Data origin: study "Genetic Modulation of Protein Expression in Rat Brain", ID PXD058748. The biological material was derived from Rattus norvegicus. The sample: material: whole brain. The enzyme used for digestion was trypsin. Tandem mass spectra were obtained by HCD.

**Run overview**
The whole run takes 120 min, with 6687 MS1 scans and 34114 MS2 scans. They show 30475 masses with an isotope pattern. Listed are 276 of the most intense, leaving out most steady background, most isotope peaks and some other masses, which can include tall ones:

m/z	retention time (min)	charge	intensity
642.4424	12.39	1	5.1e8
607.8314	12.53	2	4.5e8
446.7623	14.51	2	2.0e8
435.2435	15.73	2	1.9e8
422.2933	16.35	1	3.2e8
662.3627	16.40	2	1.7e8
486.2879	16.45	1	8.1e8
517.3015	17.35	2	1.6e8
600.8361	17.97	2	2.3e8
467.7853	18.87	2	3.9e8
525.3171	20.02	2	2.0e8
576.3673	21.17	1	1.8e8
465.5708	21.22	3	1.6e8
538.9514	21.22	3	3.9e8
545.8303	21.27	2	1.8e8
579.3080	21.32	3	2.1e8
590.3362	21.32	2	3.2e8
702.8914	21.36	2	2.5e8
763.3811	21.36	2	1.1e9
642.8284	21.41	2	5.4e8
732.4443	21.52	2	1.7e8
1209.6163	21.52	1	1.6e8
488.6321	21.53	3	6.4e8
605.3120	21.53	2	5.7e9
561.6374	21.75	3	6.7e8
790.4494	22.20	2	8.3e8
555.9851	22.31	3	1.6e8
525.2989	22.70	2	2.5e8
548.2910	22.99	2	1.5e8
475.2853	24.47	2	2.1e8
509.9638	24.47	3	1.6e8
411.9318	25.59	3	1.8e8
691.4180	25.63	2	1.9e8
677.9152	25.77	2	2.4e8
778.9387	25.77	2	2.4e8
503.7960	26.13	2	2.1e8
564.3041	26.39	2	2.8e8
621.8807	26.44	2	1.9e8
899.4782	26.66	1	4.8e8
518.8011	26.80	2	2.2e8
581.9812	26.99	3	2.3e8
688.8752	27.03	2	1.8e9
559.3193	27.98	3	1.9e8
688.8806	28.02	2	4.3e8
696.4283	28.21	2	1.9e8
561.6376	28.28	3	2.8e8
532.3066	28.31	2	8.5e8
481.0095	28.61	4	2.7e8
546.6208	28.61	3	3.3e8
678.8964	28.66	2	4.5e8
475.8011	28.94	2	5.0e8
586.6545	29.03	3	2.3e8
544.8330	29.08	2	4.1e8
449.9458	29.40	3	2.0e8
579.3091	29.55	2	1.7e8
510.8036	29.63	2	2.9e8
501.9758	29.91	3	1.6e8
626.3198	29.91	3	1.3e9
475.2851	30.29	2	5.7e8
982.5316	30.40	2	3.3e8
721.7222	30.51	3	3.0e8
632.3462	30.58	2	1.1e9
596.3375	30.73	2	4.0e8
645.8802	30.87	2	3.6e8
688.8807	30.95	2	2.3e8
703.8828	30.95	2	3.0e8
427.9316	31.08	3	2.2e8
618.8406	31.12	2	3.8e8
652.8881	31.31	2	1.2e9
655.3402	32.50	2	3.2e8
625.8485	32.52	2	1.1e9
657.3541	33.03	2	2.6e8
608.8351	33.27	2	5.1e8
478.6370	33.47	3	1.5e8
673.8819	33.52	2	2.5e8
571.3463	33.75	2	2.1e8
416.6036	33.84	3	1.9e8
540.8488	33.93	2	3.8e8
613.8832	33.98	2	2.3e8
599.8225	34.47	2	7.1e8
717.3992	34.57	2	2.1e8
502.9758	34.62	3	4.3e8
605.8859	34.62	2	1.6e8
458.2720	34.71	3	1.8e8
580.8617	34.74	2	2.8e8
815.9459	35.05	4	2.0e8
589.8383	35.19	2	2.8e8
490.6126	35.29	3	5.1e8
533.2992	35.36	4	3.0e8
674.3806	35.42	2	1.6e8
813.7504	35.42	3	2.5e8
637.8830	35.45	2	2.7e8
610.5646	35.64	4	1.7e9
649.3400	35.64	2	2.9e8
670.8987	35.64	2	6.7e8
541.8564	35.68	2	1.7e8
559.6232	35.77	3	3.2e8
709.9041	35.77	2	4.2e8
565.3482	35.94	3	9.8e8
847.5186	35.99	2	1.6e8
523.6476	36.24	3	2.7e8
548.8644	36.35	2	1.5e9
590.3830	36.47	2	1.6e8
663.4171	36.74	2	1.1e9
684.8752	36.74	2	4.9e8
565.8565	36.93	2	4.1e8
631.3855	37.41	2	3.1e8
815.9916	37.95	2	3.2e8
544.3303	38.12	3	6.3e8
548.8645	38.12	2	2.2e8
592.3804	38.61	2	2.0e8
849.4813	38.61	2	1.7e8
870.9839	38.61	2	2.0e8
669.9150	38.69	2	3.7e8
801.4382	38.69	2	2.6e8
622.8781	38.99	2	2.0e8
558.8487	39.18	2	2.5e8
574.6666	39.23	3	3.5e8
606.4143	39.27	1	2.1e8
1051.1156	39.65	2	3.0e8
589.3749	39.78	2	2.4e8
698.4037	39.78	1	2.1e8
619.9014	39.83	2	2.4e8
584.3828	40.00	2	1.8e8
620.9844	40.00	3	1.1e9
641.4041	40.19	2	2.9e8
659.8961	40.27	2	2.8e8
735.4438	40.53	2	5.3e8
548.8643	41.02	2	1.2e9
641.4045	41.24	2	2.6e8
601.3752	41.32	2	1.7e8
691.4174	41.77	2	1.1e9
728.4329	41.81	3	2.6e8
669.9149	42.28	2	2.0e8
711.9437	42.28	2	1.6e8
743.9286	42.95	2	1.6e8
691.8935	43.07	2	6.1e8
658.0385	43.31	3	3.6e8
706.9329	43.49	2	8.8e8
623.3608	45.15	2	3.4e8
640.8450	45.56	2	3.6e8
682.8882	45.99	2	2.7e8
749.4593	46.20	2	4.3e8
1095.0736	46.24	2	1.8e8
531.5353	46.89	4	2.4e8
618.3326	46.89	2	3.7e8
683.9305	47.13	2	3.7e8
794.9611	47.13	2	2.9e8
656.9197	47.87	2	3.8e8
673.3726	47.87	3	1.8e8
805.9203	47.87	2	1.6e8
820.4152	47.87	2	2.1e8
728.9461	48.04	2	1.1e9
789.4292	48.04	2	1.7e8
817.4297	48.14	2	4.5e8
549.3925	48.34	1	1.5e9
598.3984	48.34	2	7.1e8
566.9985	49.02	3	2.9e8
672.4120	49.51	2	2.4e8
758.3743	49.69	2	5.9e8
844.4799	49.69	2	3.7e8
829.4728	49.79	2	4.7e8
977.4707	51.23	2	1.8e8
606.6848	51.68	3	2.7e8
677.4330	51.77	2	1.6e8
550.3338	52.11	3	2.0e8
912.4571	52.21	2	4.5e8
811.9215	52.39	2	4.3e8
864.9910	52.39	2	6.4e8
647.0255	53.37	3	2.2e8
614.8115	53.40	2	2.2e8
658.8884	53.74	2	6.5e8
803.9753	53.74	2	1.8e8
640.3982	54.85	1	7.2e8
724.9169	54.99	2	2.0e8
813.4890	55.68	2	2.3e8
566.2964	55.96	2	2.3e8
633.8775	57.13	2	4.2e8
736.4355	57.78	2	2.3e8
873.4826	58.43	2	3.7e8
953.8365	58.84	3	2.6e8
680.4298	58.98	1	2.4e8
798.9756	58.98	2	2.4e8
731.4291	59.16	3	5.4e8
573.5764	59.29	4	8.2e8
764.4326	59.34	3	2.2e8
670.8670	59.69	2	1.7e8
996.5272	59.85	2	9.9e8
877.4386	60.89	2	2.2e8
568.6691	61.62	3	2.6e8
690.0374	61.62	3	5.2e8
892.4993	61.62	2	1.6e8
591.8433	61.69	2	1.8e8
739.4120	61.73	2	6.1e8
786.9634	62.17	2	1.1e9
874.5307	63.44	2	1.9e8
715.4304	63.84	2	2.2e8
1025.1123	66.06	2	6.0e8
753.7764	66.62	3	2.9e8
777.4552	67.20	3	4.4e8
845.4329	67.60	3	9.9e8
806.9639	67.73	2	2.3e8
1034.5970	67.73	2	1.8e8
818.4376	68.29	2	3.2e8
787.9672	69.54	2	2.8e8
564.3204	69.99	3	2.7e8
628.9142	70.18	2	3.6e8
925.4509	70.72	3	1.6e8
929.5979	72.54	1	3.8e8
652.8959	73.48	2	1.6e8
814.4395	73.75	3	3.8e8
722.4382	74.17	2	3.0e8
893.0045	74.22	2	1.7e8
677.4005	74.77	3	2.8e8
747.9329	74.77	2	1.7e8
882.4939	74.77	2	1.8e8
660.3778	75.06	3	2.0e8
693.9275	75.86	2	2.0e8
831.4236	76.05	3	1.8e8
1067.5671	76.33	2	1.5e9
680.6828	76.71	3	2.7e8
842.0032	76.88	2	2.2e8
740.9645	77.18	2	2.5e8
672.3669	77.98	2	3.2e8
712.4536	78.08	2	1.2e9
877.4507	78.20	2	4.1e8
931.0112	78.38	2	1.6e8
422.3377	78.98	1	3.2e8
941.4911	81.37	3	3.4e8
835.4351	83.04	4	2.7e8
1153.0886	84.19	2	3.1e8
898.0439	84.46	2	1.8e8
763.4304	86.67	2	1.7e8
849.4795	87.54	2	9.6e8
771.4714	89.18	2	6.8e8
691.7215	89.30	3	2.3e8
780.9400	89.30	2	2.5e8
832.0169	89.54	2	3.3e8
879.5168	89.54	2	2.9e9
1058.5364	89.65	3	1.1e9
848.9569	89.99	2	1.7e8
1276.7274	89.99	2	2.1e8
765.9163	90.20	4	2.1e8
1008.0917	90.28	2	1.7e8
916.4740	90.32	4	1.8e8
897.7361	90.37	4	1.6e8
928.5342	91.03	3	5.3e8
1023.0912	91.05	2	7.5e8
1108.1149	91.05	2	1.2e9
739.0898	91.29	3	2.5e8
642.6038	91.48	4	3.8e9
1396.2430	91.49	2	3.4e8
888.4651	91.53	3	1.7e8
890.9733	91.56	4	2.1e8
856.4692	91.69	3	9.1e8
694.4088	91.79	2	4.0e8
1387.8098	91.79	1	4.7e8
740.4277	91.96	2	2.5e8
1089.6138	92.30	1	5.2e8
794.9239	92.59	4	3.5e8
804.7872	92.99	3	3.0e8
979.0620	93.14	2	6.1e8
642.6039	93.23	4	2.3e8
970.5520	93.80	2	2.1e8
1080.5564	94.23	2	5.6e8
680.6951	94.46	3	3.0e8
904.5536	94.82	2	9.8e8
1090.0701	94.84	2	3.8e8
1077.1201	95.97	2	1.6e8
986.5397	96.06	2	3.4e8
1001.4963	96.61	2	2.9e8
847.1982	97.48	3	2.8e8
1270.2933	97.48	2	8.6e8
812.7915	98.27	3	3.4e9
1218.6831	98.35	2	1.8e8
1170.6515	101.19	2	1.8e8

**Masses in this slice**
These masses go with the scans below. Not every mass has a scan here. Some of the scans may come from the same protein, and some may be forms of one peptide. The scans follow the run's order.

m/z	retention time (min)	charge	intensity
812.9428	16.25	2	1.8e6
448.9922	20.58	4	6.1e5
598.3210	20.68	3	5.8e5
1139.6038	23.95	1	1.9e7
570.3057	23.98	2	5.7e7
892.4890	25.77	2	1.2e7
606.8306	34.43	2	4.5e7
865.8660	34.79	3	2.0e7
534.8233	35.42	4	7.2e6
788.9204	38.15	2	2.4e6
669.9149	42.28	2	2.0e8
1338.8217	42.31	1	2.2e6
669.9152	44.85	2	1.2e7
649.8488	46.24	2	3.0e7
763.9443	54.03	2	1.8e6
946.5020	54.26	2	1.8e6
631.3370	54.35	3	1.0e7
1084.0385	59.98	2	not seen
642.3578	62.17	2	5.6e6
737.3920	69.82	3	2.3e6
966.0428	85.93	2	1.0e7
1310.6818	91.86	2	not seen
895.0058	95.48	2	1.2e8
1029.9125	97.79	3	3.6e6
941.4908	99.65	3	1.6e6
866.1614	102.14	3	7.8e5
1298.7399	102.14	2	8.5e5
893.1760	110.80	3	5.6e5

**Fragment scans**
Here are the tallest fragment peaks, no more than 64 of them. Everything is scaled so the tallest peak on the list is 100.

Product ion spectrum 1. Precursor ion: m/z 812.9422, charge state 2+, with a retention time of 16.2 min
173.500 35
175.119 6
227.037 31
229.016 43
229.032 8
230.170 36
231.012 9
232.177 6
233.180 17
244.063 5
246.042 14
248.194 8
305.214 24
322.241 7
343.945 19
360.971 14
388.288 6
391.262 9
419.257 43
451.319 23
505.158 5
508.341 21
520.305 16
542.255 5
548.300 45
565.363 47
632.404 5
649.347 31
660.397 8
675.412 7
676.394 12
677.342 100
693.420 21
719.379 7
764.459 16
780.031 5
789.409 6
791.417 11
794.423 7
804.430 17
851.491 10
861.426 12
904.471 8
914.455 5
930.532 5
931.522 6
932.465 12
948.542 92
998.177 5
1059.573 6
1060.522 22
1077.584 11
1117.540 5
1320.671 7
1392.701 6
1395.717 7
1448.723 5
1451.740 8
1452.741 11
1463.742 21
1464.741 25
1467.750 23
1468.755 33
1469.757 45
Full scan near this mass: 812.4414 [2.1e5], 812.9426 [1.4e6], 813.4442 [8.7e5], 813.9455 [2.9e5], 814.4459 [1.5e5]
Best hit: [TMTpro]-NEEPSAQGGK[TMTpro]
Confidence in the match: confident, 99%
From: Sperm antigen with calponin homology and coiled-coil domains 1 (Specc1, A0A0G2K5D7)
Explained peaks:
| m/z | ion |
|---|---|
| 305.21 | cleaved tag |
| 391.26 | a1 |
| 419.26 | b1 |
| 451.32 | y1 |
| 508.34 | y2 |
| 520.31 | a2 |
| 548.30 | b2 |
| 565.36 | y3 |
| 649.35 | a3 |
| 675.41 | y4-H2O |
| 676.39 | y4-NH3 |
| 677.34 | b3 |
| 693.42 | y4 |
| 764.46 | y5 |
| 804.43 | prec-NH3++ |
| 851.49 | y6 |
| 861.43 | b5 |
| 904.47 | a6 |
| 914.46 | b6-H2O |
| 930.53 | y7-H2O |
| 931.52 | y7-NH3 |
| 932.47 | b6 |
| 948.54 | y7 |
| 1059.57 | y8-H2O |
| 1060.52 | b7 |
| 1077.58 | y8 |
| 1117.54 | b8 |

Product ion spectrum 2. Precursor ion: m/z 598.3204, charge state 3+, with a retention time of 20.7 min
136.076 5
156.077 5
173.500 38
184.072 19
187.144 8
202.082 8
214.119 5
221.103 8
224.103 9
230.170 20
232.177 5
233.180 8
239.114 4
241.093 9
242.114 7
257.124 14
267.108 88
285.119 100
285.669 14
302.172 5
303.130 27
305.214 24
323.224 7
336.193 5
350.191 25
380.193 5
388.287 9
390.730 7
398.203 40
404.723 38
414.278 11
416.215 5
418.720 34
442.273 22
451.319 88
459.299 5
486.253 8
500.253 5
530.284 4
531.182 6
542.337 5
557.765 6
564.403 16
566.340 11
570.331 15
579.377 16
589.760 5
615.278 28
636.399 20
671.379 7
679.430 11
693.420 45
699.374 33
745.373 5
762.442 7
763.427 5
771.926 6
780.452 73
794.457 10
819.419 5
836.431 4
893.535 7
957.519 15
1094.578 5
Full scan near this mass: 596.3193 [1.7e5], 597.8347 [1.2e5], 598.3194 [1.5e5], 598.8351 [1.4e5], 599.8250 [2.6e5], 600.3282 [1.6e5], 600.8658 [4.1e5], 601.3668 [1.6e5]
Best hit: [TMTpro]-HQEHYDDIK[TMTpro]
Confidence in the match: confident, 99%
From: Spectrin alpha chain, erythrocytic 1 (Spta1, D4A678)
Explained peaks:
| m/z | ion |
|---|---|
| 136.08 | imm Y |
| 285.67 | b2++ |
| 305.21 | cleaved tag |
| 350.19 | b3++ |
| 414.28 | a1 |
| 418.72 | b4++ |
| 442.27 | b1 |
| 451.32 | y1 |
| 500.25 | b5++ |
| 531.18 | internal HYDD |
| 542.34 | a2 |
| 557.77 | b6++ |
| 564.40 | y2 |
| 570.33 | b2 |
| 615.28 | b7++ |
| 671.38 | a3 |
| 679.43 | y3 |
| 699.37 | b3 |
| 794.46 | y4 |
| 836.43 | b4 |
| 957.52 | y5 |
| 1094.58 | y6 |

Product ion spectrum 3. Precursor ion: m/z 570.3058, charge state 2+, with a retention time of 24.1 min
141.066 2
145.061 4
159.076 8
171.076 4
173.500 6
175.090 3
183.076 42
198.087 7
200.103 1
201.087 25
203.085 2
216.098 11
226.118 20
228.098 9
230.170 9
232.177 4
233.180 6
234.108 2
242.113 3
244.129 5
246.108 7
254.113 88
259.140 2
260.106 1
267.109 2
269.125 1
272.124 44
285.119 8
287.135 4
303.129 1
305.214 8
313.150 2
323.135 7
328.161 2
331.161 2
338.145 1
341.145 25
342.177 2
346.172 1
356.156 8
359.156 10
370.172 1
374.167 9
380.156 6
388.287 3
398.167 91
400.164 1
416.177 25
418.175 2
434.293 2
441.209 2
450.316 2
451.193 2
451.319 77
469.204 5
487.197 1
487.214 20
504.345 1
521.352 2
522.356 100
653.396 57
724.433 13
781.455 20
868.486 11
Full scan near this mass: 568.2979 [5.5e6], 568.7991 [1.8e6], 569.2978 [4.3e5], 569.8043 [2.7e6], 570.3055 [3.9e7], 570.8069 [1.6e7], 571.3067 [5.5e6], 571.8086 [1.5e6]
Best hit: [Acetyl]-ASASGAMAK[TMTpro]
Confidence in the match: confident, 99%
From: Vesicle-associated membrane protein-associated protein A (Vapa, Q9Z270)
Explained peaks:
| m/z | ion |
|---|---|
| 141.07 | internal SA-H2O |
| 145.06 | internal SG |
| 159.08 | internal SA |
| 175.09 | internal AM-CO |
| 183.08 | b2-H2O |
| 198.09 | internal ASG-H2O |
| 201.09 | b2 |
| 203.09 | internal AM |
| 216.10 | internal ASG |
| 228.10 | internal SAS-H2O |
| 244.13 | a3 |
| 246.11 | internal SAS |
| 254.11 | b3-H2O |
| 260.11 | internal GAM |
| 272.12 | b3 |
| 287.14 | internal ASGA |
| 303.13 | internal SASG |
| 305.21 | cleaved tag |
| 331.16 | a4 |
| 341.15 | b4-H2O |
| 359.16 | b4 |
| 398.17 | b5-H2O |
| 416.18 | b5 |
| 434.29 | y1-NH3 |
| 451.32 | y1 |
| 469.20 | b6-H2O |
| 487.21 | b6 |
| 504.35 | y2-H2O |
| 522.36 | y2 |
| 653.40 | y3 |
| 724.43 | y4 |
| 781.46 | y5 |
| 868.49 | y6 |

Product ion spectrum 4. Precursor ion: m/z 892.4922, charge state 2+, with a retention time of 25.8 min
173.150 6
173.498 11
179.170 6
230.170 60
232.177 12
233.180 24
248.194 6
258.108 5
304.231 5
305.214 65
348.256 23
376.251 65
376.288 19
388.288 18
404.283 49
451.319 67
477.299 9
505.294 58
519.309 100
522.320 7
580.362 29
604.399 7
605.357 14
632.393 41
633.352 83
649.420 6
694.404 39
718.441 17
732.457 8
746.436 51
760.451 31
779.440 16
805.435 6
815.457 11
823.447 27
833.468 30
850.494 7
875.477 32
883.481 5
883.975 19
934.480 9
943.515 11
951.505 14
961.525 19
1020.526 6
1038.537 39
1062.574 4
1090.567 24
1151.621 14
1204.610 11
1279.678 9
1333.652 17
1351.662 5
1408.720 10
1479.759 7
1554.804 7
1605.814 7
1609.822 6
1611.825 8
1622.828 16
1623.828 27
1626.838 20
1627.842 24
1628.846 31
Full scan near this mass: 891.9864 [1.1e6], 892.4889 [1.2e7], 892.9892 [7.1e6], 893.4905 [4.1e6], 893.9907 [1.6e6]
Best hit: [TMTpro]-AEQLSQENEK[TMTpro]
Confidence in the match: fairly confident, 90%
From: Sperm antigen with calponin homology and coiled-coil domains 1 (Specc1, A0A0G2K5D7)
Explained peaks:
| m/z | ion |
|---|---|
| 258.11 | internal EQ |
| 305.21 | cleaved tag |
| 348.26 | a1 |
| 376.25 | b1 |
| 451.32 | y1 |
| 477.30 | a2 |
| 505.29 | b2 |
| 580.36 | y2 |
| 605.36 | a3 |
| 633.35 | b3 |
| 694.40 | y3 |
| 718.44 | a4 |
| 746.44 | b4 |
| 805.44 | y4-H2O |
| 815.46 | b5-H2O |
| 823.45 | y4 |
| 833.47 | b5 |
| 883.48 | prec-H2O++ |
| 883.98 | prec-NH3++ |
| 934.48 | y5-NH3 |
| 943.52 | b6-H2O |
| 951.51 | y5 |
| 961.53 | b6 |
| 1020.53 | y6-H2O |
| 1038.54 | y6 |
| 1062.57 | a7 |
| 1090.57 | b7 |
| 1151.62 | y7 |
| 1204.61 | b8 |
| 1279.68 | y8 |
| 1333.65 | b9 |
| 1408.72 | y9 |

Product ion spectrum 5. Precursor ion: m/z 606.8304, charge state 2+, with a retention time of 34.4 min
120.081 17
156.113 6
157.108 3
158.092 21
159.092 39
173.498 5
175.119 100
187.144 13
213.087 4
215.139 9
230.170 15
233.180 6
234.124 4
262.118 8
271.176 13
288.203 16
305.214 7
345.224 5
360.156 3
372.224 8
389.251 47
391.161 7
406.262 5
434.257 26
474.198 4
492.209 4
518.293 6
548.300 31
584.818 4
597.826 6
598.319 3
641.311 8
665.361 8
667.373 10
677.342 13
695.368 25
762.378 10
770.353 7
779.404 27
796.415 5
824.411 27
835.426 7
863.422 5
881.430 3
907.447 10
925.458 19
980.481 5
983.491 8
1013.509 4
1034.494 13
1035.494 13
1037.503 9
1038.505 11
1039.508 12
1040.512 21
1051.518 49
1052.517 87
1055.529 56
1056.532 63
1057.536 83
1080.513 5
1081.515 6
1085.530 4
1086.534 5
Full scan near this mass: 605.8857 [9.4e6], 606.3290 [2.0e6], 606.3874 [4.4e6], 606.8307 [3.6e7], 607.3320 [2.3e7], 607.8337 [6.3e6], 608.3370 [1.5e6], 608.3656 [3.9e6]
Best hit: [TMTpro]-ENFETLR
Confidence in the match: confident, 99%
From: Polysaccharide biosynthesis domain containing 1 (Pbdc1, G3V6C3)
Explained peaks:
| m/z | ion |
|---|---|
| 120.08 | imm F |
| 157.11 | y1-H2O |
| 158.09 | y1-NH3 |
| 175.12 | y1 |
| 187.14 | internal TL-CO |
| 215.14 | internal TL |
| 234.12 | internal NF-CO |
| 262.12 | internal NF |
| 271.18 | y2-NH3 |
| 288.20 | y2 |
| 305.21 | cleaved tag |
| 372.22 | y3-NH3 |
| 389.25 | y3 |
| 391.16 | internal NFE |
| 406.26 | a1 |
| 434.26 | b1 |
| 492.21 | internal NFET |
| 518.29 | y4 |
| 548.30 | b2 |
| 597.83 | prec-H2O++ |
| 598.32 | prec-NH3++ |
| 665.36 | y5 |
| 667.37 | a3 |
| 695.37 | b3 |
| 762.38 | y6-NH3 |
| 779.40 | y6 |
| 796.42 | a4 |
| 824.41 | b4 |
| 907.45 | b5-H2O |
| 925.46 | b5 |

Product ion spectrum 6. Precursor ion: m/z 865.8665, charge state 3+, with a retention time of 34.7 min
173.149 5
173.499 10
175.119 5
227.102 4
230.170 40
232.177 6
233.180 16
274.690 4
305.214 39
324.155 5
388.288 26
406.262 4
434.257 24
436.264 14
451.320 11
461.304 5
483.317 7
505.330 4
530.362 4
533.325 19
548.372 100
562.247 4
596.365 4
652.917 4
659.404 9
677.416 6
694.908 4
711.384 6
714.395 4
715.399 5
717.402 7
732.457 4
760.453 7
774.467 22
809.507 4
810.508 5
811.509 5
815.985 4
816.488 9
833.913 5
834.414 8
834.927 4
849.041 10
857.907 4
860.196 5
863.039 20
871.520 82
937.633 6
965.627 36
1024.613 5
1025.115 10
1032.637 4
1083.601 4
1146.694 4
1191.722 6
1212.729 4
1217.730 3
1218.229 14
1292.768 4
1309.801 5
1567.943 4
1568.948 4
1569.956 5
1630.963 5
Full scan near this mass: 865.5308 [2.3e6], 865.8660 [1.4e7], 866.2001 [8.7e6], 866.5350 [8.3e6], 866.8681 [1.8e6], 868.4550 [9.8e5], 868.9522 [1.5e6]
Best hit: [TMTpro]-EVK[TMTpro]PETK[TMTpro]PPEPK[TMTpro]
Confidence in the match: confident, 99%
From: Gamma-aminobutyric acid receptor subunit alpha-1 (Gabra1, P62813)
Explained peaks:
| m/z | ion |
|---|---|
| 227.10 | internal PE |
| 274.69 | y2++ |
| 305.21 | cleaved tag |
| 324.16 | internal PPE |
| 406.26 | a1 |
| 434.26 | b1 |
| 436.26 | y5++ |
| 451.32 | y1 |
| 483.32 | b3++ |
| 505.33 | a2 |
| 530.36 | y2-H2O |
| 533.33 | b2 |
| 548.37 | y2 |
| 596.37 | b5++ |
| 659.40 | y3-H2O |
| 677.42 | y3 |
| 760.45 | internal K[TMTpro]PET |
| 774.47 | y4 |
| 815.99 | y9++ |
| 860.20 | prec-NH3+++ |
| 863.04 | b7++ |
| 871.52 | y5 |
| 937.63 | a3 |
| 965.63 | b3 |
| 1024.61 | b10++ |
| 1025.12 | b10++ M+1 |
| 1191.72 | b5 |
| 1292.77 | b6 |
| 1630.96 | y9 |

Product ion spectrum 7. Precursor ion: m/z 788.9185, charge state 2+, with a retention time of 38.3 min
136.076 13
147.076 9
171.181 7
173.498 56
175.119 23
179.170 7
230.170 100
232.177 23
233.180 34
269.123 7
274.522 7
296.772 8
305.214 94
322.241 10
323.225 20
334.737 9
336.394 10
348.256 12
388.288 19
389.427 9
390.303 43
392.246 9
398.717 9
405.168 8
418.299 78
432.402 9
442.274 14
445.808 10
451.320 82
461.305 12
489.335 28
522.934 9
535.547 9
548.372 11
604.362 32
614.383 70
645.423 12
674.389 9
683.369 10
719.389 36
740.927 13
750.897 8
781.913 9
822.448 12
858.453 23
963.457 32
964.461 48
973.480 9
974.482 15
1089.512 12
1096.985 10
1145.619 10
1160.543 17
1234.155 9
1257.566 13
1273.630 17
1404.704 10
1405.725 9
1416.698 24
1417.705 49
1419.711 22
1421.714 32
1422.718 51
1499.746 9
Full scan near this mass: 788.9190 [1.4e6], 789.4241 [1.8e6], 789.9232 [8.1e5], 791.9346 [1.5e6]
Best hit: [TMTpro]-LADDEDYK[TMTpro]
Confidence in the match: confident, 98%
From: Spectrin alpha chain, erythrocytic 1 (Spta1, D4A678)
Explained peaks:
| m/z | ion |
|---|---|
| 136.08 | imm Y |
| 305.21 | cleaved tag |
| 390.30 | a1 |
| 418.30 | b1 |
| 451.32 | y1 |
| 489.34 | b2 |
| 604.36 | b3 |
| 614.38 | y2 |
| 719.39 | b4 |
| 858.45 | y4 |
| 963.46 | b6 |
| 973.48 | y5 |

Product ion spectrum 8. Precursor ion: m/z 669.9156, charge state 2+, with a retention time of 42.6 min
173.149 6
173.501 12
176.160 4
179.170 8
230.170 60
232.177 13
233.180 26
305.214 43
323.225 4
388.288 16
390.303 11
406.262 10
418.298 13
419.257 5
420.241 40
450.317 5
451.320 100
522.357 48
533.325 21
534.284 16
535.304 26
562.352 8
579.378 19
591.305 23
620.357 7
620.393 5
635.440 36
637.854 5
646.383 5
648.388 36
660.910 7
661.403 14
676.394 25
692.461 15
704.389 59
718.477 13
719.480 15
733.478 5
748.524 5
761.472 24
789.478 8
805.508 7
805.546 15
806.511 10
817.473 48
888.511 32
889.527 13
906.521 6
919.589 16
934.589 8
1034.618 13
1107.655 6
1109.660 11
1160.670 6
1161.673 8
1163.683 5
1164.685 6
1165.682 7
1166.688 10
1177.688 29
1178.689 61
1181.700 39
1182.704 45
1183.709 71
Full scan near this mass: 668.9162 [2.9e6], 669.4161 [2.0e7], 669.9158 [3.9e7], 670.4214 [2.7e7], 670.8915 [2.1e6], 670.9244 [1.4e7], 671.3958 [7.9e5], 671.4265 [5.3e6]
Best hit: [TMTpro]-DNGLLAK[TMTpro]
Confidence in the match: fairly confident, 85%
Not ruled out: something else [doubtful, 15%]
Explained peaks:
| m/z | ion |
|---|---|
| 305.21 | cleaved tag |
| 420.24 | b1 |
| 451.32 | y1 |
| 522.36 | y2 |
| 534.28 | b2 |
| 591.31 | b3 |
| 635.44 | y3 |
| 660.91 | prec-H2O++ |
| 661.40 | prec-NH3++ |
| 676.39 | a4 |
| 704.39 | b4 |
| 748.52 | y4 |
| 789.48 | a5 |
| 805.55 | y5 |
| 817.47 | b5 |
| 888.51 | b6 |
| 919.59 | y6 |

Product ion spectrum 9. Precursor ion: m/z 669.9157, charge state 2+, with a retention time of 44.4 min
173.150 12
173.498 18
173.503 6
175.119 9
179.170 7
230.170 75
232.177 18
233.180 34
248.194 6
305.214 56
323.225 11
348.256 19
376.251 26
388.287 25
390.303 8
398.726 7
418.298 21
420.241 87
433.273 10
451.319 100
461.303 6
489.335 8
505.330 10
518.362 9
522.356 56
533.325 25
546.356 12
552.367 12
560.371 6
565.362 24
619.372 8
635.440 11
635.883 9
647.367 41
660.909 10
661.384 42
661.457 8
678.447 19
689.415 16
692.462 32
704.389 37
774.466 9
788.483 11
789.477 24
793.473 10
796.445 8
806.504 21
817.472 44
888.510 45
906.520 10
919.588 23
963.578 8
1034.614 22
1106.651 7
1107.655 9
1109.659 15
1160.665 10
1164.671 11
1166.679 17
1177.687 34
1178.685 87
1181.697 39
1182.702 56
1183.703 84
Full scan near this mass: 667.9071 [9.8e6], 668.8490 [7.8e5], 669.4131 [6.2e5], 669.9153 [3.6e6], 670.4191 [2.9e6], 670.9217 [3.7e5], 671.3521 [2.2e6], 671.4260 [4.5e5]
Best hit: [TMTpro]-DLNGLAK[TMTpro]
Confidence in the match: confident, 99%
From: Spectrin alpha chain, erythrocytic 1 (Spta1, D4A678)
Explained peaks:
| m/z | ion |
|---|---|
| 305.21 | cleaved tag |
| 420.24 | b1 |
| 451.32 | y1 |
| 505.33 | a2 |
| 522.36 | y2 |
| 533.33 | b2 |
| 619.37 | a3 |
| 635.44 | y3 |
| 647.37 | b3 |
| 660.91 | prec-H2O++ |
| 692.46 | y4 |
| 704.39 | b4 |
| 789.48 | y5-NH3 |
| 806.50 | y5 |
| 817.47 | b5 |
| 888.51 | b6 |
| 919.59 | y6 |

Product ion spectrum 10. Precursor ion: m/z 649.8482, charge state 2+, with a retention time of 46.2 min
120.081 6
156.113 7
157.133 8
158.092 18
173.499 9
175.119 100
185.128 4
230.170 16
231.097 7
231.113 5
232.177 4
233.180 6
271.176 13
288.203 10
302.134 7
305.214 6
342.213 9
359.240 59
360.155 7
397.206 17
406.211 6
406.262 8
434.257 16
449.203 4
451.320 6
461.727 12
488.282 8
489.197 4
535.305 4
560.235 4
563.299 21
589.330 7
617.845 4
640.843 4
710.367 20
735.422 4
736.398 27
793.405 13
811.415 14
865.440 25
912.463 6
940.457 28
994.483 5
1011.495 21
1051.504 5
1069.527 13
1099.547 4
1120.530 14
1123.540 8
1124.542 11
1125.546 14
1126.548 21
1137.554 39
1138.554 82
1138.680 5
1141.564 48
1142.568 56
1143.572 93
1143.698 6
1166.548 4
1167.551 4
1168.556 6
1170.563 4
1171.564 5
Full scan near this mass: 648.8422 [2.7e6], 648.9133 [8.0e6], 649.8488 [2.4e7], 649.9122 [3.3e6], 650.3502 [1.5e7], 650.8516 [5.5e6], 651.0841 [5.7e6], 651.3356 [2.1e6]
Best hit: [TMTpro]-EEFTEALR
Confidence in the match: confident, 99%
From: Tripeptidyl-peptidase 2 (Tpp2, Q64560)
Explained peaks:
| m/z | ion |
|---|---|
| 120.08 | imm F |
| 157.13 | internal AL-CO |
| 158.09 | y1-NH3 |
| 175.12 | y1 |
| 185.13 | internal AL |
| 231.10 | internal TE |
| 271.18 | y2-NH3 |
| 288.20 | y2 |
| 302.13 | internal TEA |
| 305.21 | cleaved tag |
| 342.21 | y3-NH3 |
| 359.24 | y3 |
| 406.26 | a1 |
| 434.26 | b1 |
| 449.20 | internal FTEA |
| 488.28 | y4 |
| 535.31 | a2 |
| 563.30 | b2 |
| 589.33 | y5 |
| 640.84 | prec-H2O++ |
| 710.37 | b3 |
| 736.40 | y6 |
| 793.41 | b4-H2O |
| 811.42 | b4 |
| 865.44 | y7 |
| 912.46 | a5 |
| 940.46 | b5 |
| 1011.50 | b6 |

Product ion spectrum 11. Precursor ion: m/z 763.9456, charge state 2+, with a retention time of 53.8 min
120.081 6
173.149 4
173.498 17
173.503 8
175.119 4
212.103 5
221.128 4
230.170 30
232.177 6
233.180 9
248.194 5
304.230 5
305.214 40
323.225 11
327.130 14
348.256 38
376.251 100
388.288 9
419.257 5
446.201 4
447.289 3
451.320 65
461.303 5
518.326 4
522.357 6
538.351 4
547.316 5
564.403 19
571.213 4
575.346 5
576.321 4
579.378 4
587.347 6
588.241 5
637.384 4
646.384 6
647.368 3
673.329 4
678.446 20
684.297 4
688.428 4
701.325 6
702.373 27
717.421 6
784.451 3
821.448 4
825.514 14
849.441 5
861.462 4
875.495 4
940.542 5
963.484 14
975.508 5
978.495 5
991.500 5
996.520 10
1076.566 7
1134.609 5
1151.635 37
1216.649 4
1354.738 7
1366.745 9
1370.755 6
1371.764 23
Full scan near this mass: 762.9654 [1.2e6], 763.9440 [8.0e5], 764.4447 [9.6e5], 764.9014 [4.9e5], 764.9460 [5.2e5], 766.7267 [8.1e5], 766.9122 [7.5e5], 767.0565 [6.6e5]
Best hit: [TMTpro]-APNDFNLK[TMTpro]
Confidence in the match: confident, 99%
From: Alpha-1,4 glucan phosphorylase (Pygm, G3V8V3)
Explained peaks:
| m/z | ion |
|---|---|
| 120.08 | imm F |
| 212.10 | internal PN |
| 305.21 | cleaved tag |
| 327.13 | internal PND |
| 348.26 | a1 |
| 376.25 | b1 |
| 451.32 | y1 |
| 564.40 | y2 |
| 576.32 | y7++ |
| 587.35 | b3 |
| 588.24 | internal PNDFN |
| 678.45 | y3 |
| 701.33 | internal PNDFNL |
| 702.37 | b4 |
| 821.45 | a5 |
| 825.51 | y4 |
| 849.44 | b5 |
| 940.54 | y5 |
| 963.48 | b6 |
| 1076.57 | b7 |
| 1134.61 | y7-NH3 |
| 1151.64 | y7 |

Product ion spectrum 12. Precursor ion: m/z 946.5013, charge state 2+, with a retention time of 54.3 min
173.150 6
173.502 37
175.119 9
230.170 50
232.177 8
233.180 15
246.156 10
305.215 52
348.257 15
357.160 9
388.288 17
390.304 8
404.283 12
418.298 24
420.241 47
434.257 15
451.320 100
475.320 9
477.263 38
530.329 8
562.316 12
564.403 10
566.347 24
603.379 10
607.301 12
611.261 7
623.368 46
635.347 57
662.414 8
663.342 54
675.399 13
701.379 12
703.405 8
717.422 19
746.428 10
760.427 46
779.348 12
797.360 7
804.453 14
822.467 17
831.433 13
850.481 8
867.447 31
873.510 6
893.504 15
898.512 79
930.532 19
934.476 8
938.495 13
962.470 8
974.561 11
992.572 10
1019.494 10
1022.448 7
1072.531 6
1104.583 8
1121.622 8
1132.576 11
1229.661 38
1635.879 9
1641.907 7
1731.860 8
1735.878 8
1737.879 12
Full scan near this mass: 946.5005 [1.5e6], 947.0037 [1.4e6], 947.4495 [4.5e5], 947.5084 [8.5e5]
Best hit: [TMTpro]-DGWPAMGIHGDK[TMTpro]
Confidence in the match: confident, 99%
From: Probable ATP-dependent RNA helicase DDX5 (Ddx5, A0A8I6G4Y3)
Explained peaks:
| m/z | ion |
|---|---|
| 305.22 | cleaved tag |
| 357.16 | internal PAMG |
| 420.24 | b1 |
| 451.32 | y1 |
| 477.26 | b2 |
| 566.35 | y2 |
| 607.30 | internal PAMGIH |
| 623.37 | y3 |
| 635.35 | a3 |
| 663.34 | b3 |
| 760.43 | y4 |
| 831.43 | b5 |
| 873.51 | y5 |
| 930.53 | y6 |
| 934.48 | a6 |
| 962.47 | b6 |
| 1019.49 | b7 |
| 1104.58 | a8 |
| 1132.58 | b8 |
| 1229.66 | y9 |

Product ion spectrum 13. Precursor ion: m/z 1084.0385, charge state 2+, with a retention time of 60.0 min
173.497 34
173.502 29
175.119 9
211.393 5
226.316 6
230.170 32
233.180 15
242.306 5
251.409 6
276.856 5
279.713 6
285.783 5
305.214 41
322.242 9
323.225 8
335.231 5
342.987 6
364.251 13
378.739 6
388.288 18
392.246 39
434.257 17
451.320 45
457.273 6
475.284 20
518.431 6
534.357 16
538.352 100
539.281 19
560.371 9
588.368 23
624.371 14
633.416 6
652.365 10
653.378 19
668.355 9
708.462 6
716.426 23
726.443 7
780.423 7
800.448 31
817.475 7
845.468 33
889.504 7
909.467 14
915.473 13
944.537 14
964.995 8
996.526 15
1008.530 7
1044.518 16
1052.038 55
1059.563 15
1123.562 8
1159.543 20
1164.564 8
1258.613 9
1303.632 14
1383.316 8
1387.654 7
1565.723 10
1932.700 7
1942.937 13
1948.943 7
Best hit: [TMTpro]-SM[Oxidation]IQEVDEDFDSK[TMTpro]
Confidence in the match: confident, 99%
From: EF-hand domain-containing protein D2 (Efhd2, Q4FZY0)
Explained peaks:
| m/z | ion |
|---|---|
| 305.21 | cleaved tag |
| 364.25 | a1 |
| 392.25 | b1 |
| 451.32 | y1 |
| 475.28 | b2-CH4SO |
| 538.35 | y2 |
| 539.28 | b2 |
| 588.37 | b3-CH4SO |
| 624.37 | a3 |
| 652.37 | b3 |
| 653.38 | y3 |
| 716.43 | b4-CH4SO |
| 780.42 | b4 |
| 800.45 | y4 |
| 845.47 | b5-CH4SO |
| 909.47 | b5 |
| 915.47 | y5 |
| 944.54 | b6-CH4SO |
| 1008.53 | b6 |
| 1044.52 | y6 |
| 1052.04 | prec-CH4SO++ |
| 1059.56 | b7-CH4SO |
| 1123.56 | b7 |
| 1159.54 | y7 |
| 1258.61 | y8 |
| 1303.63 | b9-CH4SO |
| 1387.65 | y9 |
| 1565.72 | b11-CH4SO |

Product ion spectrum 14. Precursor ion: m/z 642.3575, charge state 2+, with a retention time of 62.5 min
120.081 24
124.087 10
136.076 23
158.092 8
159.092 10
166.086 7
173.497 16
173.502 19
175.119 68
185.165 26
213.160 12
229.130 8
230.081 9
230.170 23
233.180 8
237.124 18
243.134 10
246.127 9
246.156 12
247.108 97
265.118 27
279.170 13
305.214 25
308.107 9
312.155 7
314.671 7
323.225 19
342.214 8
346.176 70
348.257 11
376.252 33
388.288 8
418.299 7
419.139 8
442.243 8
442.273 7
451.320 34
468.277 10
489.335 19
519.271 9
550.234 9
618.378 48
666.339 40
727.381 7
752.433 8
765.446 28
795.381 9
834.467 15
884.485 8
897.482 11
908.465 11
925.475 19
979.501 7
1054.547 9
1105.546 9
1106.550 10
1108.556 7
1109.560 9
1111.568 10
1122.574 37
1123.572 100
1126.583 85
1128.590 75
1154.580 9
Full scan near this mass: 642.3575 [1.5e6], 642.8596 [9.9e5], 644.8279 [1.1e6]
Best hit: [TMTpro]-AIEFC[Carbamidomethyl]IAR
Confidence in the match: confident, 99%
From: Tripeptidyl-peptidase 2 (Tpp2, Q64560)
Explained peaks:
| m/z | ion |
|---|---|
| 120.08 | imm F |
| 158.09 | y1-NH3 |
| 175.12 | y1 |
| 229.13 | y2-NH3 |
| 246.16 | y2 |
| 305.21 | cleaved tag |
| 342.21 | y3-NH3 |
| 348.26 | a1 |
| 376.25 | b1 |
| 489.34 | b2 |
| 519.27 | y4 |
| 550.23 | internal IEFC[Carbamidomethyl] |
| 618.38 | b3 |
| 666.34 | y5 |
| 765.45 | b4 |
| 795.38 | y6 |
| 897.48 | a5 |
| 908.47 | y7 |
| 925.48 | b5 |

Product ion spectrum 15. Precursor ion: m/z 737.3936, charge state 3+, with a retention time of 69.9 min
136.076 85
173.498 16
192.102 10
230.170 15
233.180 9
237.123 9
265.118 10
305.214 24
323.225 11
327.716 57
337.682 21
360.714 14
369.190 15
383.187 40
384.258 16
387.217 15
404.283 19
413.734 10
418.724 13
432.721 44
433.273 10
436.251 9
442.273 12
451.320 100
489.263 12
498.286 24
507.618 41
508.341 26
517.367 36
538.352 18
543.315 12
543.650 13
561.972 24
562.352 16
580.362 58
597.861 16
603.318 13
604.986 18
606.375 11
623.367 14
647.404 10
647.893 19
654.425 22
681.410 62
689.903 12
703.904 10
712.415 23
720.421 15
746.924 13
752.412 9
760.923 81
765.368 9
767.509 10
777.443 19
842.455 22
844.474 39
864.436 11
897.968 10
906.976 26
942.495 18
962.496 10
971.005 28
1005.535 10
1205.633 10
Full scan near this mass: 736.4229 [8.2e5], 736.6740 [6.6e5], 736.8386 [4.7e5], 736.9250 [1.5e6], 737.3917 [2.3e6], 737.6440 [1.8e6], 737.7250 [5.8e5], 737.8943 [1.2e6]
Best hit: [TMTpro]-HYC[Carbamidomethyl]VILDPMGPDGK[TMTpro]
Confidence in the match: confident, 99%
From: Major vault protein (Mvp, Q62667)
Explained peaks:
| m/z | ion |
|---|---|
| 136.08 | imm Y |
| 305.21 | cleaved tag |
| 360.71 | y4++ |
| 383.19 | b3++ |
| 432.72 | b4++ |
| 442.27 | b1 |
| 451.32 | y1 |
| 489.26 | b5++ |
| 508.34 | y2 |
| 603.32 | b7++ |
| 623.37 | y3 |
| 720.42 | y4 |
| 765.37 | b3 |
| 777.44 | y5 |
| 864.44 | b4 |
| 1005.54 | y7 |
| 1205.63 | b7 |

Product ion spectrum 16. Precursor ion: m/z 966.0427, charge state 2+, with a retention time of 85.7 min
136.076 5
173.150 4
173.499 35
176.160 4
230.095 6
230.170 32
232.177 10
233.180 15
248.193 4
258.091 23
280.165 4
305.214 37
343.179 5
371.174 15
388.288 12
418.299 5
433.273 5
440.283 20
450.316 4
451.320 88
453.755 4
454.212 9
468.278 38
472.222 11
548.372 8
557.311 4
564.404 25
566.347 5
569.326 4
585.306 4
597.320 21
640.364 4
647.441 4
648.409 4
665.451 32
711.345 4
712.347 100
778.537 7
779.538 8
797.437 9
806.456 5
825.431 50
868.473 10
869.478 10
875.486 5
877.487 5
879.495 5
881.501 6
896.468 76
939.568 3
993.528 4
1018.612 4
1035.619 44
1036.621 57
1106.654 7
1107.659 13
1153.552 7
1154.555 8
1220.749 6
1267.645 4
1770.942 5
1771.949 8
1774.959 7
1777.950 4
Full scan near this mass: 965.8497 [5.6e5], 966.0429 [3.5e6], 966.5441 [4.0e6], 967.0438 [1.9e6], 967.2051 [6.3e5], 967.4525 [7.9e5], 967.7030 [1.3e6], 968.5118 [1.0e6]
Best hit: [TMTpro]-YEDLAPC[Carbamidomethyl]ITLK[TMTpro]
Confidence in the match: confident, 99%
From: Tripeptidyl-peptidase 2 (Tpp2, Q64560)
Explained peaks:
| m/z | ion |
|---|---|
| 136.08 | imm Y |
| 230.10 | internal PC[Carbamidomethyl]-CO |
| 258.09 | internal PC[Carbamidomethyl] |
| 305.21 | cleaved tag |
| 371.17 | internal PC[Carbamidomethyl]I |
| 440.28 | a1 |
| 451.32 | y1 |
| 468.28 | b1 |
| 472.22 | internal PC[Carbamidomethyl]IT |
| 564.40 | y2 |
| 569.33 | a2 |
| 585.31 | internal PC[Carbamidomethyl]ITL |
| 597.32 | b2 |
| 647.44 | y3-H2O |
| 665.45 | y3 |
| 712.35 | b3 |
| 778.54 | y4 |
| 797.44 | a4 |
| 825.43 | b4 |
| 868.47 | a5 |
| 869.48 | a5 M+1 |
| 896.47 | b5 |
| 993.53 | b6 |
| 1035.62 | y6 |
| 1036.62 | y6 M+1 |
| 1106.65 | y7 |
| 1153.55 | b7 |
| 1154.56 | b7 M+1 |

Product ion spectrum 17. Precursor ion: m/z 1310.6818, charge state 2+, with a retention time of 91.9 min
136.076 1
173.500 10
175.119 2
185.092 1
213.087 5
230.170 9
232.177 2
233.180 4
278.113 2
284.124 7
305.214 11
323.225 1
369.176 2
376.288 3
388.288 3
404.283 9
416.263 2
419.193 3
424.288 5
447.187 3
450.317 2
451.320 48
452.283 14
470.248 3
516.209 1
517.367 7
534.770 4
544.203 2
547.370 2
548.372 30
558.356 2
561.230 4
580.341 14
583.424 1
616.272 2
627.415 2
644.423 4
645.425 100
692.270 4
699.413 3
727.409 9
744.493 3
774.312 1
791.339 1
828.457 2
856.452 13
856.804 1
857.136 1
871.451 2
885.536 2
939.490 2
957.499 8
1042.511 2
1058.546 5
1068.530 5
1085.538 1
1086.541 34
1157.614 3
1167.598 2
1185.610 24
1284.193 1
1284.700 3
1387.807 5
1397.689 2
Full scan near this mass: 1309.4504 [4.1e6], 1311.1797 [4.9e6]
Best hit: [TMTpro]-FQFETEVPDAYNMVPPK[TMTpro]
Confidence in the match: confident, 99%
From: NEDD8-conjugating enzyme UBE2F (Ube2f, Q5U203)
Explained peaks:
| m/z | ion |
|---|---|
| 136.08 | imm Y |
| 185.09 | internal PD-CO |
| 213.09 | internal PD |
| 278.11 | internal YN |
| 284.12 | internal PDA |
| 305.21 | cleaved tag |
| 424.29 | a1 |
| 447.19 | internal PDAY |
| 451.32 | y1 |
| 452.28 | b1 |
| 548.37 | y2 |
| 561.23 | internal PDAYN |
| 580.34 | b2 |
| 627.42 | y3-H2O |
| 645.43 | y3 |
| 692.27 | internal PDAYNM |
| 699.41 | a3 |
| 727.41 | b3 |
| 744.49 | y4 |
| 828.46 | a4 |
| 856.45 | b4 |
| 939.49 | b5-H2O |
| 957.50 | b5 |
| 1058.55 | a6 |
| 1068.53 | b6-H2O |
| 1086.54 | b6 |
| 1157.61 | a7 |
| 1167.60 | b7-H2O |
| 1185.61 | b7 |
| 1397.69 | b9 |

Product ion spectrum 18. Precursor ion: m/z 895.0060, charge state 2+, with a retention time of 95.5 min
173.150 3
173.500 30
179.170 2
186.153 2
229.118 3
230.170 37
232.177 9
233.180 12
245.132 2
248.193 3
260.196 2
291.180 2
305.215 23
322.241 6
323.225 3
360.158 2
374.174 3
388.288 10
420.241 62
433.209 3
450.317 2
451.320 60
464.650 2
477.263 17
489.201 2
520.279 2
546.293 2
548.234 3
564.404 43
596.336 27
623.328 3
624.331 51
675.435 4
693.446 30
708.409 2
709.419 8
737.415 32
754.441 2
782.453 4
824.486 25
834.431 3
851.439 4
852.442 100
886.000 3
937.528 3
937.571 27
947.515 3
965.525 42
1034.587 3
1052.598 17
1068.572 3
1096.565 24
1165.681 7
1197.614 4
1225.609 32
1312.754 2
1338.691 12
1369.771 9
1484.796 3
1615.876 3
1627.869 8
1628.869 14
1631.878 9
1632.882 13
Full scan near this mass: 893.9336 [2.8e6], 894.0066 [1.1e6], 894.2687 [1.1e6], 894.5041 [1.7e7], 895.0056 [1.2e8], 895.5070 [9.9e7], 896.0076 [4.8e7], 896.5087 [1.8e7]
Best hit: [TMTpro]-DGFIDLMELK[TMTpro]
Confidence in the match: confident, 99%
From: EF-hand domain-containing protein D2 (Efhd2, Q4FZY0)
Explained peaks:
| m/z | ion |
|---|---|
| 229.12 | internal ID |
| 245.13 | internal LM |
| 305.22 | cleaved tag |
| 360.16 | internal DLM |
| 374.17 | internal LME |
| 420.24 | b1 |
| 433.21 | internal GFID |
| 451.32 | y1 |
| 477.26 | b2 |
| 489.20 | internal DLME |
| 564.40 | y2 |
| 596.34 | a3 |
| 624.33 | b3 |
| 675.44 | y3-H2O |
| 693.45 | y3 |
| 709.42 | a4 |
| 737.42 | b4 |
| 824.49 | y4 |
| 834.43 | b5-H2O |
| 852.44 | b5 |
| 886.00 | prec-H2O++ |
| 937.53 | a6 |
| 937.57 | y5 |
| 947.52 | b6-H2O |
| 965.53 | b6 |
| 1034.59 | y6-H2O |
| 1052.60 | y6 |
| 1068.57 | a7 |
| 1096.57 | b7 |
| 1165.68 | y7 |
| 1197.61 | a8 |
| 1225.61 | b8 |
| 1312.75 | y8 |
| 1338.69 | b9 |
| 1369.77 | y9 |

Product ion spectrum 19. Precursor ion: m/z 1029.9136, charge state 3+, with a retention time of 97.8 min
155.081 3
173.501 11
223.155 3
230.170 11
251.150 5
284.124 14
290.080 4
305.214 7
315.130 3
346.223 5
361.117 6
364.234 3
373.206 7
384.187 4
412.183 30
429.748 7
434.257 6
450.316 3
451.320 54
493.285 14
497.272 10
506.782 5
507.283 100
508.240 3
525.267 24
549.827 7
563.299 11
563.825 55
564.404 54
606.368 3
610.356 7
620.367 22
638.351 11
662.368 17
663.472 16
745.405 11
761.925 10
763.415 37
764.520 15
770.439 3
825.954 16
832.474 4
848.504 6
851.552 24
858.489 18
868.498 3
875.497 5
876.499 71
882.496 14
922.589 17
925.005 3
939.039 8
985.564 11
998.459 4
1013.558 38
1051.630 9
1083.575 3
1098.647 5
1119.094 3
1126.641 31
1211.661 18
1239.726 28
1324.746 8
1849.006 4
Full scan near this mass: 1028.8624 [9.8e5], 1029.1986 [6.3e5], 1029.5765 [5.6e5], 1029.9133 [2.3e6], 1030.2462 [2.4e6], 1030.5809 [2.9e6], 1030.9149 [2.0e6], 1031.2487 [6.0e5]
Best hit: [TMTpro]-EEVTLHLLPGEQLLC[Carbamidomethyl]EASTVLK[TMTpro]
Confidence in the match: confident, 99%
From: Myotubularin-related protein 12 (Mtmr12, Q5FVM6)
Explained peaks:
| m/z | ion |
|---|---|
| 155.08 | internal PG |
| 223.16 | internal LH-CO |
| 251.15 | internal LH |
| 284.12 | internal PGE |
| 290.08 | internal C[Carbamidomethyl]E |
| 305.21 | cleaved tag |
| 315.13 | internal GEQ |
| 361.12 | internal C[Carbamidomethyl]EA |
| 364.23 | internal LHL |
| 412.18 | internal PGEQ |
| 434.26 | b1 |
| 451.32 | y1 |
| 507.28 | b6++ |
| 525.27 | internal PGEQL |
| 563.30 | b2 |
| 563.83 | b7++ |
| 564.40 | y2 |
| 620.37 | b8++ |
| 638.35 | internal PGEQLL |
| 662.37 | b3 |
| 663.47 | y3 |
| 745.41 | b4-H2O |
| 761.93 | b11++ |
| 763.42 | b4 |
| 764.52 | y4 |
| 825.95 | b12++ |
| 848.50 | a5 |
| 851.55 | y5 |
| 858.49 | b5-H2O |
| 876.50 | b5 |
| 882.50 | b13++ |
| 922.59 | y6 |
| 925.01 | y14++ |
| 939.04 | b14++ |
| 985.56 | a6 |
| 1013.56 | b6 |
| 1051.63 | y7 |
| 1083.58 | b16++ |
| 1098.65 | a7 |
| 1119.09 | b17++ |
| 1126.64 | b7 |
| 1211.66 | y8 |
| 1239.73 | b8 |
| 1324.75 | y9 |
| 1849.01 | y14 |

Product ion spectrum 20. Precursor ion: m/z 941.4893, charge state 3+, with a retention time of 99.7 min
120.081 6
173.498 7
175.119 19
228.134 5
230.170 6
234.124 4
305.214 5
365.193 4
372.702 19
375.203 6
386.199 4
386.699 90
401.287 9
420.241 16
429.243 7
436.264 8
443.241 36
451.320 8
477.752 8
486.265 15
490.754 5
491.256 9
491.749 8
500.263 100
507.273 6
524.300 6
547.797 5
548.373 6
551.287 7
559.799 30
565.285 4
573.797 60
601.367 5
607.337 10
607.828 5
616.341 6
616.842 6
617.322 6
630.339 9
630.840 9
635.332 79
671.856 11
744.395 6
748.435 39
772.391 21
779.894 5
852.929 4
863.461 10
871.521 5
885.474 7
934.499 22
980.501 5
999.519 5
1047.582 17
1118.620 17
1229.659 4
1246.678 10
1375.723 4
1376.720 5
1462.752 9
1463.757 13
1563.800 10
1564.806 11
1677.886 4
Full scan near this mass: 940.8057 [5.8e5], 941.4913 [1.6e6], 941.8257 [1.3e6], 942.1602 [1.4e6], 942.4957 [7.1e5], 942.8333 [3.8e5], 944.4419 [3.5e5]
Best hit: [TMTpro]-DSQHLNFLTSEQALADFAELIR
Confidence in the match: confident, 99%
From: Lysosomal Pro-X carboxypeptidase (Prcp, D4AA31)
Explained peaks:
| m/z | ion |
|---|---|
| 120.08 | imm F |
| 175.12 | y1 |
| 228.13 | internal LN |
| 305.21 | cleaved tag |
| 365.19 | internal HLN |
| 375.20 | internal LNF |
| 386.70 | b4++ |
| 401.29 | y3 |
| 420.24 | b1 |
| 443.24 | b5++ |
| 491.26 | b6-H2O++ |
| 491.75 | b6-NH3++ |
| 500.26 | b6++ |
| 507.27 | b2 |
| 524.30 | y9++ |
| 565.29 | b7-NH3++ |
| 573.80 | b7++ |
| 601.37 | y5 |
| 607.34 | a3 |
| 617.32 | b3-H2O |
| 630.34 | b8++ |
| 630.84 | b8++ M+1 |
| 635.33 | b3 |
| 671.86 | b9-H2O++ |
| 744.40 | a4 |
| 748.44 | y6 |
| 772.39 | b4 |
| 779.89 | b11-H2O++ |
| 852.93 | b12++ |
| 863.46 | y7 |
| 885.47 | b5 |
| 934.50 | y8 |
| 980.50 | b15++ |
| 999.52 | b6 |
| 1047.58 | y9 |
| 1118.62 | y10 |
| 1229.66 | y11-NH3 |
| 1246.68 | y11 |
| 1375.72 | y12 |
| 1376.72 | y12 M+1 |
| 1462.75 | y13 |
| 1463.76 | y13 M+1 |
| 1563.80 | y14 |
| 1564.81 | y14 M+1 |

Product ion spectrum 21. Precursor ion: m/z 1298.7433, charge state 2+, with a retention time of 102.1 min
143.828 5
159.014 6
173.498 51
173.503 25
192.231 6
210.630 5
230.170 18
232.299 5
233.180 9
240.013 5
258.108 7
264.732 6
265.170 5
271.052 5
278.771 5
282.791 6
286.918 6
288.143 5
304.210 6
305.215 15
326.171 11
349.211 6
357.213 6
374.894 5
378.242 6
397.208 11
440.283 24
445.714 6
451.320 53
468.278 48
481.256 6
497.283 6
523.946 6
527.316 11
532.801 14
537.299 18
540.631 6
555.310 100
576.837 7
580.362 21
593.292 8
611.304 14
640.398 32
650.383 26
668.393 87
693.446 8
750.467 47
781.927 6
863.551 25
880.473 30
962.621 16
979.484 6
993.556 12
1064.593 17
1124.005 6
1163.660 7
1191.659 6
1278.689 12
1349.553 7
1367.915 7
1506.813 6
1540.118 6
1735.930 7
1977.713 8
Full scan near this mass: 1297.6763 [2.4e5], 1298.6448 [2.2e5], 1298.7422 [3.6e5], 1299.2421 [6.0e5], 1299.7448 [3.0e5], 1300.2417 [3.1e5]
Best hit: [TMTpro]-YSIPDLAVDVEQVIGLEK[TMTpro]
Confidence in the match: confident, 99%
From: Rap guanine nucleotide exchange factor 2 (Rapgef2, F1M386)
Explained peaks:
| m/z | ion |
|---|---|
| 258.11 | internal EQ |
| 305.22 | cleaved tag |
| 326.17 | internal IPD |
| 397.21 | internal PDLA |
| 440.28 | a1 |
| 451.32 | y1 |
| 468.28 | b1 |
| 527.32 | a2 |
| 537.30 | b2-H2O |
| 555.31 | b2 |
| 580.36 | y2 |
| 611.30 | internal PDLAVD |
| 640.40 | a3 |
| 650.38 | b3-H2O |
| 668.39 | b3 |
| 693.45 | y3 |
| 750.47 | y4 |
| 863.55 | y5 |
| 880.47 | b5 |
| 962.62 | y6 |
| 993.56 | b6 |
| 1064.59 | b7 |
| 1163.66 | b8 |
| 1278.69 | b9 |
| 1506.81 | b11 |

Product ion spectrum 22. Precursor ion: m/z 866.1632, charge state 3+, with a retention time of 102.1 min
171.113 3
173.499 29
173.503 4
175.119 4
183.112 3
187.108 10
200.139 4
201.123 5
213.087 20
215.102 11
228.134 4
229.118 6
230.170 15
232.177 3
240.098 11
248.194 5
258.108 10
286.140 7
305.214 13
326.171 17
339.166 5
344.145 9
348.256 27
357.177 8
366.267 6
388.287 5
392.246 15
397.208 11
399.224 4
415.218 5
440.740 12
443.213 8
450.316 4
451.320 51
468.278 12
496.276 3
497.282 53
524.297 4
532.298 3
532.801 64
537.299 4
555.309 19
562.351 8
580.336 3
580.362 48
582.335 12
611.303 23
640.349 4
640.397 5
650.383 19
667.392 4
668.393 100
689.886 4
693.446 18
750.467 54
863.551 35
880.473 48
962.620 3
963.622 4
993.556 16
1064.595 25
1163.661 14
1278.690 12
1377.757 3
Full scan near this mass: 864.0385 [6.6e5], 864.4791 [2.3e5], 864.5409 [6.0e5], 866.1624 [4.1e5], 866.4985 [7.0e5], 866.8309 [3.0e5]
Same neutral mass as scan 21, in a different charge state and at about the same time. The peaks in common include that scan's b8, b9, y1, y2, y3, y4, y5 and y6.
Best hit: [TMTpro]-YSIPDLAVDVEQVIGLEK[TMTpro]
Confidence in the match: confident, 99%
From: Rap guanine nucleotide exchange factor 2 (Rapgef2, F1M386)
Explained peaks:
| m/z | ion |
|---|---|
| 171.11 | internal AV |
| 183.11 | internal SI-H2O |
| 187.11 | internal VD-CO |
| 200.14 | internal QV-CO |
| 201.12 | internal SI |
| 213.09 | internal PD |
| 215.10 | internal VD |
| 228.13 | internal QV |
| 229.12 | internal DL |
| 240.10 | internal EQ-H2O |
| 258.11 | internal EQ |
| 286.14 | internal AVD |
| 305.21 | cleaved tag |
| 326.17 | internal IPD |
| 339.17 | internal VEQ-H2O |
| 344.15 | internal DVE |
| 357.18 | internal VEQ |
| 397.21 | internal PDLA |
| 399.22 | internal DLAV |
| 443.21 | internal VDVE |
| 451.32 | y1 |
| 468.28 | b1 |
| 496.28 | internal PDLAV |
| 537.30 | b2-H2O |
| 555.31 | b2 |
| 562.35 | y2-H2O |
| 580.36 | y2 |
| 611.30 | internal PDLAVD |
| 640.40 | a3 |
| 650.38 | b3-H2O |
| 668.39 | b3 |
| 693.45 | y3 |
| 750.47 | y4 |
| 863.55 | y5 |
| 880.47 | b5 |
| 962.62 | y6 |
| 963.62 | y6 M+1 |
| 993.56 | b6 |
| 1064.60 | b7 |
| 1163.66 | b8 |
| 1278.69 | b9 |
| 1377.76 | b10 |

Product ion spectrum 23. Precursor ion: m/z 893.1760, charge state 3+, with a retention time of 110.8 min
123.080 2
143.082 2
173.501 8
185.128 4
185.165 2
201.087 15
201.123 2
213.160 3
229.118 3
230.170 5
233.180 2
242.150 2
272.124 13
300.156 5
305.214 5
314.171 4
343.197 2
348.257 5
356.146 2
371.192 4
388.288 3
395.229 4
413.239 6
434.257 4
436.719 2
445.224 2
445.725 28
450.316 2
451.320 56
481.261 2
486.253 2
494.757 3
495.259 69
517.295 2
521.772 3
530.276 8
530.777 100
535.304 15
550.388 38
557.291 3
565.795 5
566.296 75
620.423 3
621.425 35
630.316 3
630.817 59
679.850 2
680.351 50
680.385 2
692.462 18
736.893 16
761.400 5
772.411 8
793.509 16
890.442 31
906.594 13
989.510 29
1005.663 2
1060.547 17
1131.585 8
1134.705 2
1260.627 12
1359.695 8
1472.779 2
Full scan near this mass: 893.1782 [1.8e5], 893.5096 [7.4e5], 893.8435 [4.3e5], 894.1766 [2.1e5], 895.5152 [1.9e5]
Best hit: [TMTpro]-ETPEEVAAEVLAEVITAAVK[TMTpro]
Confidence in the match: confident, 99%
From: A-kinase anchor protein 8 (Akap8, Q63014)
Explained peaks:
| m/z | ion |
|---|---|
| 242.15 | internal VAA |
| 272.12 | internal AAE |
| 300.16 | internal EVA |
| 305.21 | cleaved tag |
| 314.17 | internal LAE |
| 343.20 | internal TAAV |
| 356.15 | internal PEE |
| 371.19 | internal EVAA |
| 413.24 | internal AEVL |
| 434.26 | b1 |
| 451.32 | y1 |
| 517.30 | b2-H2O |
| 535.30 | b2 |
| 550.39 | y2 |
| 621.43 | y3 |
| 692.46 | y4 |
| 761.40 | b4 |
| 793.51 | y5 |
| 890.44 | b5 |
| 906.59 | y6 |
| 989.51 | b6 |
| 1005.66 | y7 |
| 1060.55 | b7 |
| 1131.59 | b8 |
| 1134.71 | y8 |
| 1260.63 | b9 |
| 1359.70 | b10 |
| 1472.78 | b11 |

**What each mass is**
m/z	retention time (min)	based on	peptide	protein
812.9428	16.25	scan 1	[TMTpro]-NEEPSAQGGK[TMTpro]	Specc1
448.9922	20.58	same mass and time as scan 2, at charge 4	[TMTpro]-HQEHYDDIK[TMTpro]	Spta1
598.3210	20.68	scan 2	[TMTpro]-HQEHYDDIK[TMTpro]	Spta1
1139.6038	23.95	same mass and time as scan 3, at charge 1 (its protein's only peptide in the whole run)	[Acetyl]-ASASGAMAK[TMTpro]	Vapa (rests on one peptide)
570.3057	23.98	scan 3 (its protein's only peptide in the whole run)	[Acetyl]-ASASGAMAK[TMTpro]	Vapa (rests on one peptide)
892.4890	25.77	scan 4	[TMTpro]-AEQLSQENEK[TMTpro]	Specc1
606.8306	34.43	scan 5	[TMTpro]-ENFETLR	Pbdc1
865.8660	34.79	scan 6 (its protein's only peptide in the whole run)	[TMTpro]-EVK[TMTpro]PETK[TMTpro]PPEPK[TMTpro]	Gabra1 (rests on one peptide)
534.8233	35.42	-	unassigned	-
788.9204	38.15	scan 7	[TMTpro]-LADDEDYK[TMTpro]	Spta1
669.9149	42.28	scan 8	[TMTpro]-DNGLLAK[TMTpro]	-
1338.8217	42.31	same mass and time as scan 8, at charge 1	[TMTpro]-DNGLLAK[TMTpro]	-
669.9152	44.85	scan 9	[TMTpro]-DLNGLAK[TMTpro]	Spta1
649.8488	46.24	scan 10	[TMTpro]-EEFTEALR	Tpp2
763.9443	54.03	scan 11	[TMTpro]-APNDFNLK[TMTpro]	Pygm
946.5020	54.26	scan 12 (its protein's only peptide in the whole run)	[TMTpro]-DGWPAMGIHGDK[TMTpro]	Ddx5 (rests on one peptide)
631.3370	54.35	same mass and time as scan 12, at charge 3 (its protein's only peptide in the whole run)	[TMTpro]-DGWPAMGIHGDK[TMTpro]	Ddx5 (rests on one peptide)
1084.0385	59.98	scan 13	[TMTpro]-SM[Oxidation]IQEVDEDFDSK[TMTpro]	Efhd2
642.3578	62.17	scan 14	[TMTpro]-AIEFC[Carbamidomethyl]IAR	Tpp2
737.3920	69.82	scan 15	[TMTpro]-HYC[Carbamidomethyl]VILDPMGPDGK[TMTpro]	Mvp
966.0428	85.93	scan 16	[TMTpro]-YEDLAPC[Carbamidomethyl]ITLK[TMTpro]	Tpp2
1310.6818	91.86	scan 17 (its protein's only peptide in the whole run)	[TMTpro]-FQFETEVPDAYNMVPPK[TMTpro]	Ube2f (rests on one peptide)
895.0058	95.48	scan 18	[TMTpro]-DGFIDLMELK[TMTpro]	Efhd2
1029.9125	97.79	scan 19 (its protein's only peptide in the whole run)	[TMTpro]-EEVTLHLLPGEQLLC[Carbamidomethyl]EASTVLK[TMTpro]	Mtmr12 (rests on one peptide)
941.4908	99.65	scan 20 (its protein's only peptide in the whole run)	[TMTpro]-DSQHLNFLTSEQALADFAELIR	Prcp (rests on one peptide)
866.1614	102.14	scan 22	[TMTpro]-YSIPDLAVDVEQVIGLEK[TMTpro]	Rapgef2
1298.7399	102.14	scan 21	[TMTpro]-YSIPDLAVDVEQVIGLEK[TMTpro]	Rapgef2
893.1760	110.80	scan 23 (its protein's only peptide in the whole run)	[TMTpro]-ETPEEVAAEVLAEVITAAVK[TMTpro]	Akap8 (rests on one peptide)

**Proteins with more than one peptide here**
- Scans 1 and 4: 2 peptides of Sperm antigen with calponin homology and coiled-coil domains 1 (Specc1, A0A0G2K5D7). These scans cover residues 432-441 and 452-461 of its 1058 residues.
- Scans 2, 7 and 9: 3 peptides of Spectrin alpha chain, erythrocytic 1 (Spta1, D4A678). These scans cover residues 602-609, 1329-1337 and 1663-1669 of its 2415 residues.
- Scans 10, 14 and 16: 3 peptides of Tripeptidyl-peptidase 2 (Tpp2, Q64560). These scans cover residues 729-736, 781-791 and 1019-1026 of its 1249 residues.
- Scans 13 and 18: 2 peptides of EF-hand domain-containing protein D2 (Efhd2, Q4FZY0). These scans cover residues 108-117 and 134-146 of its 239 residues.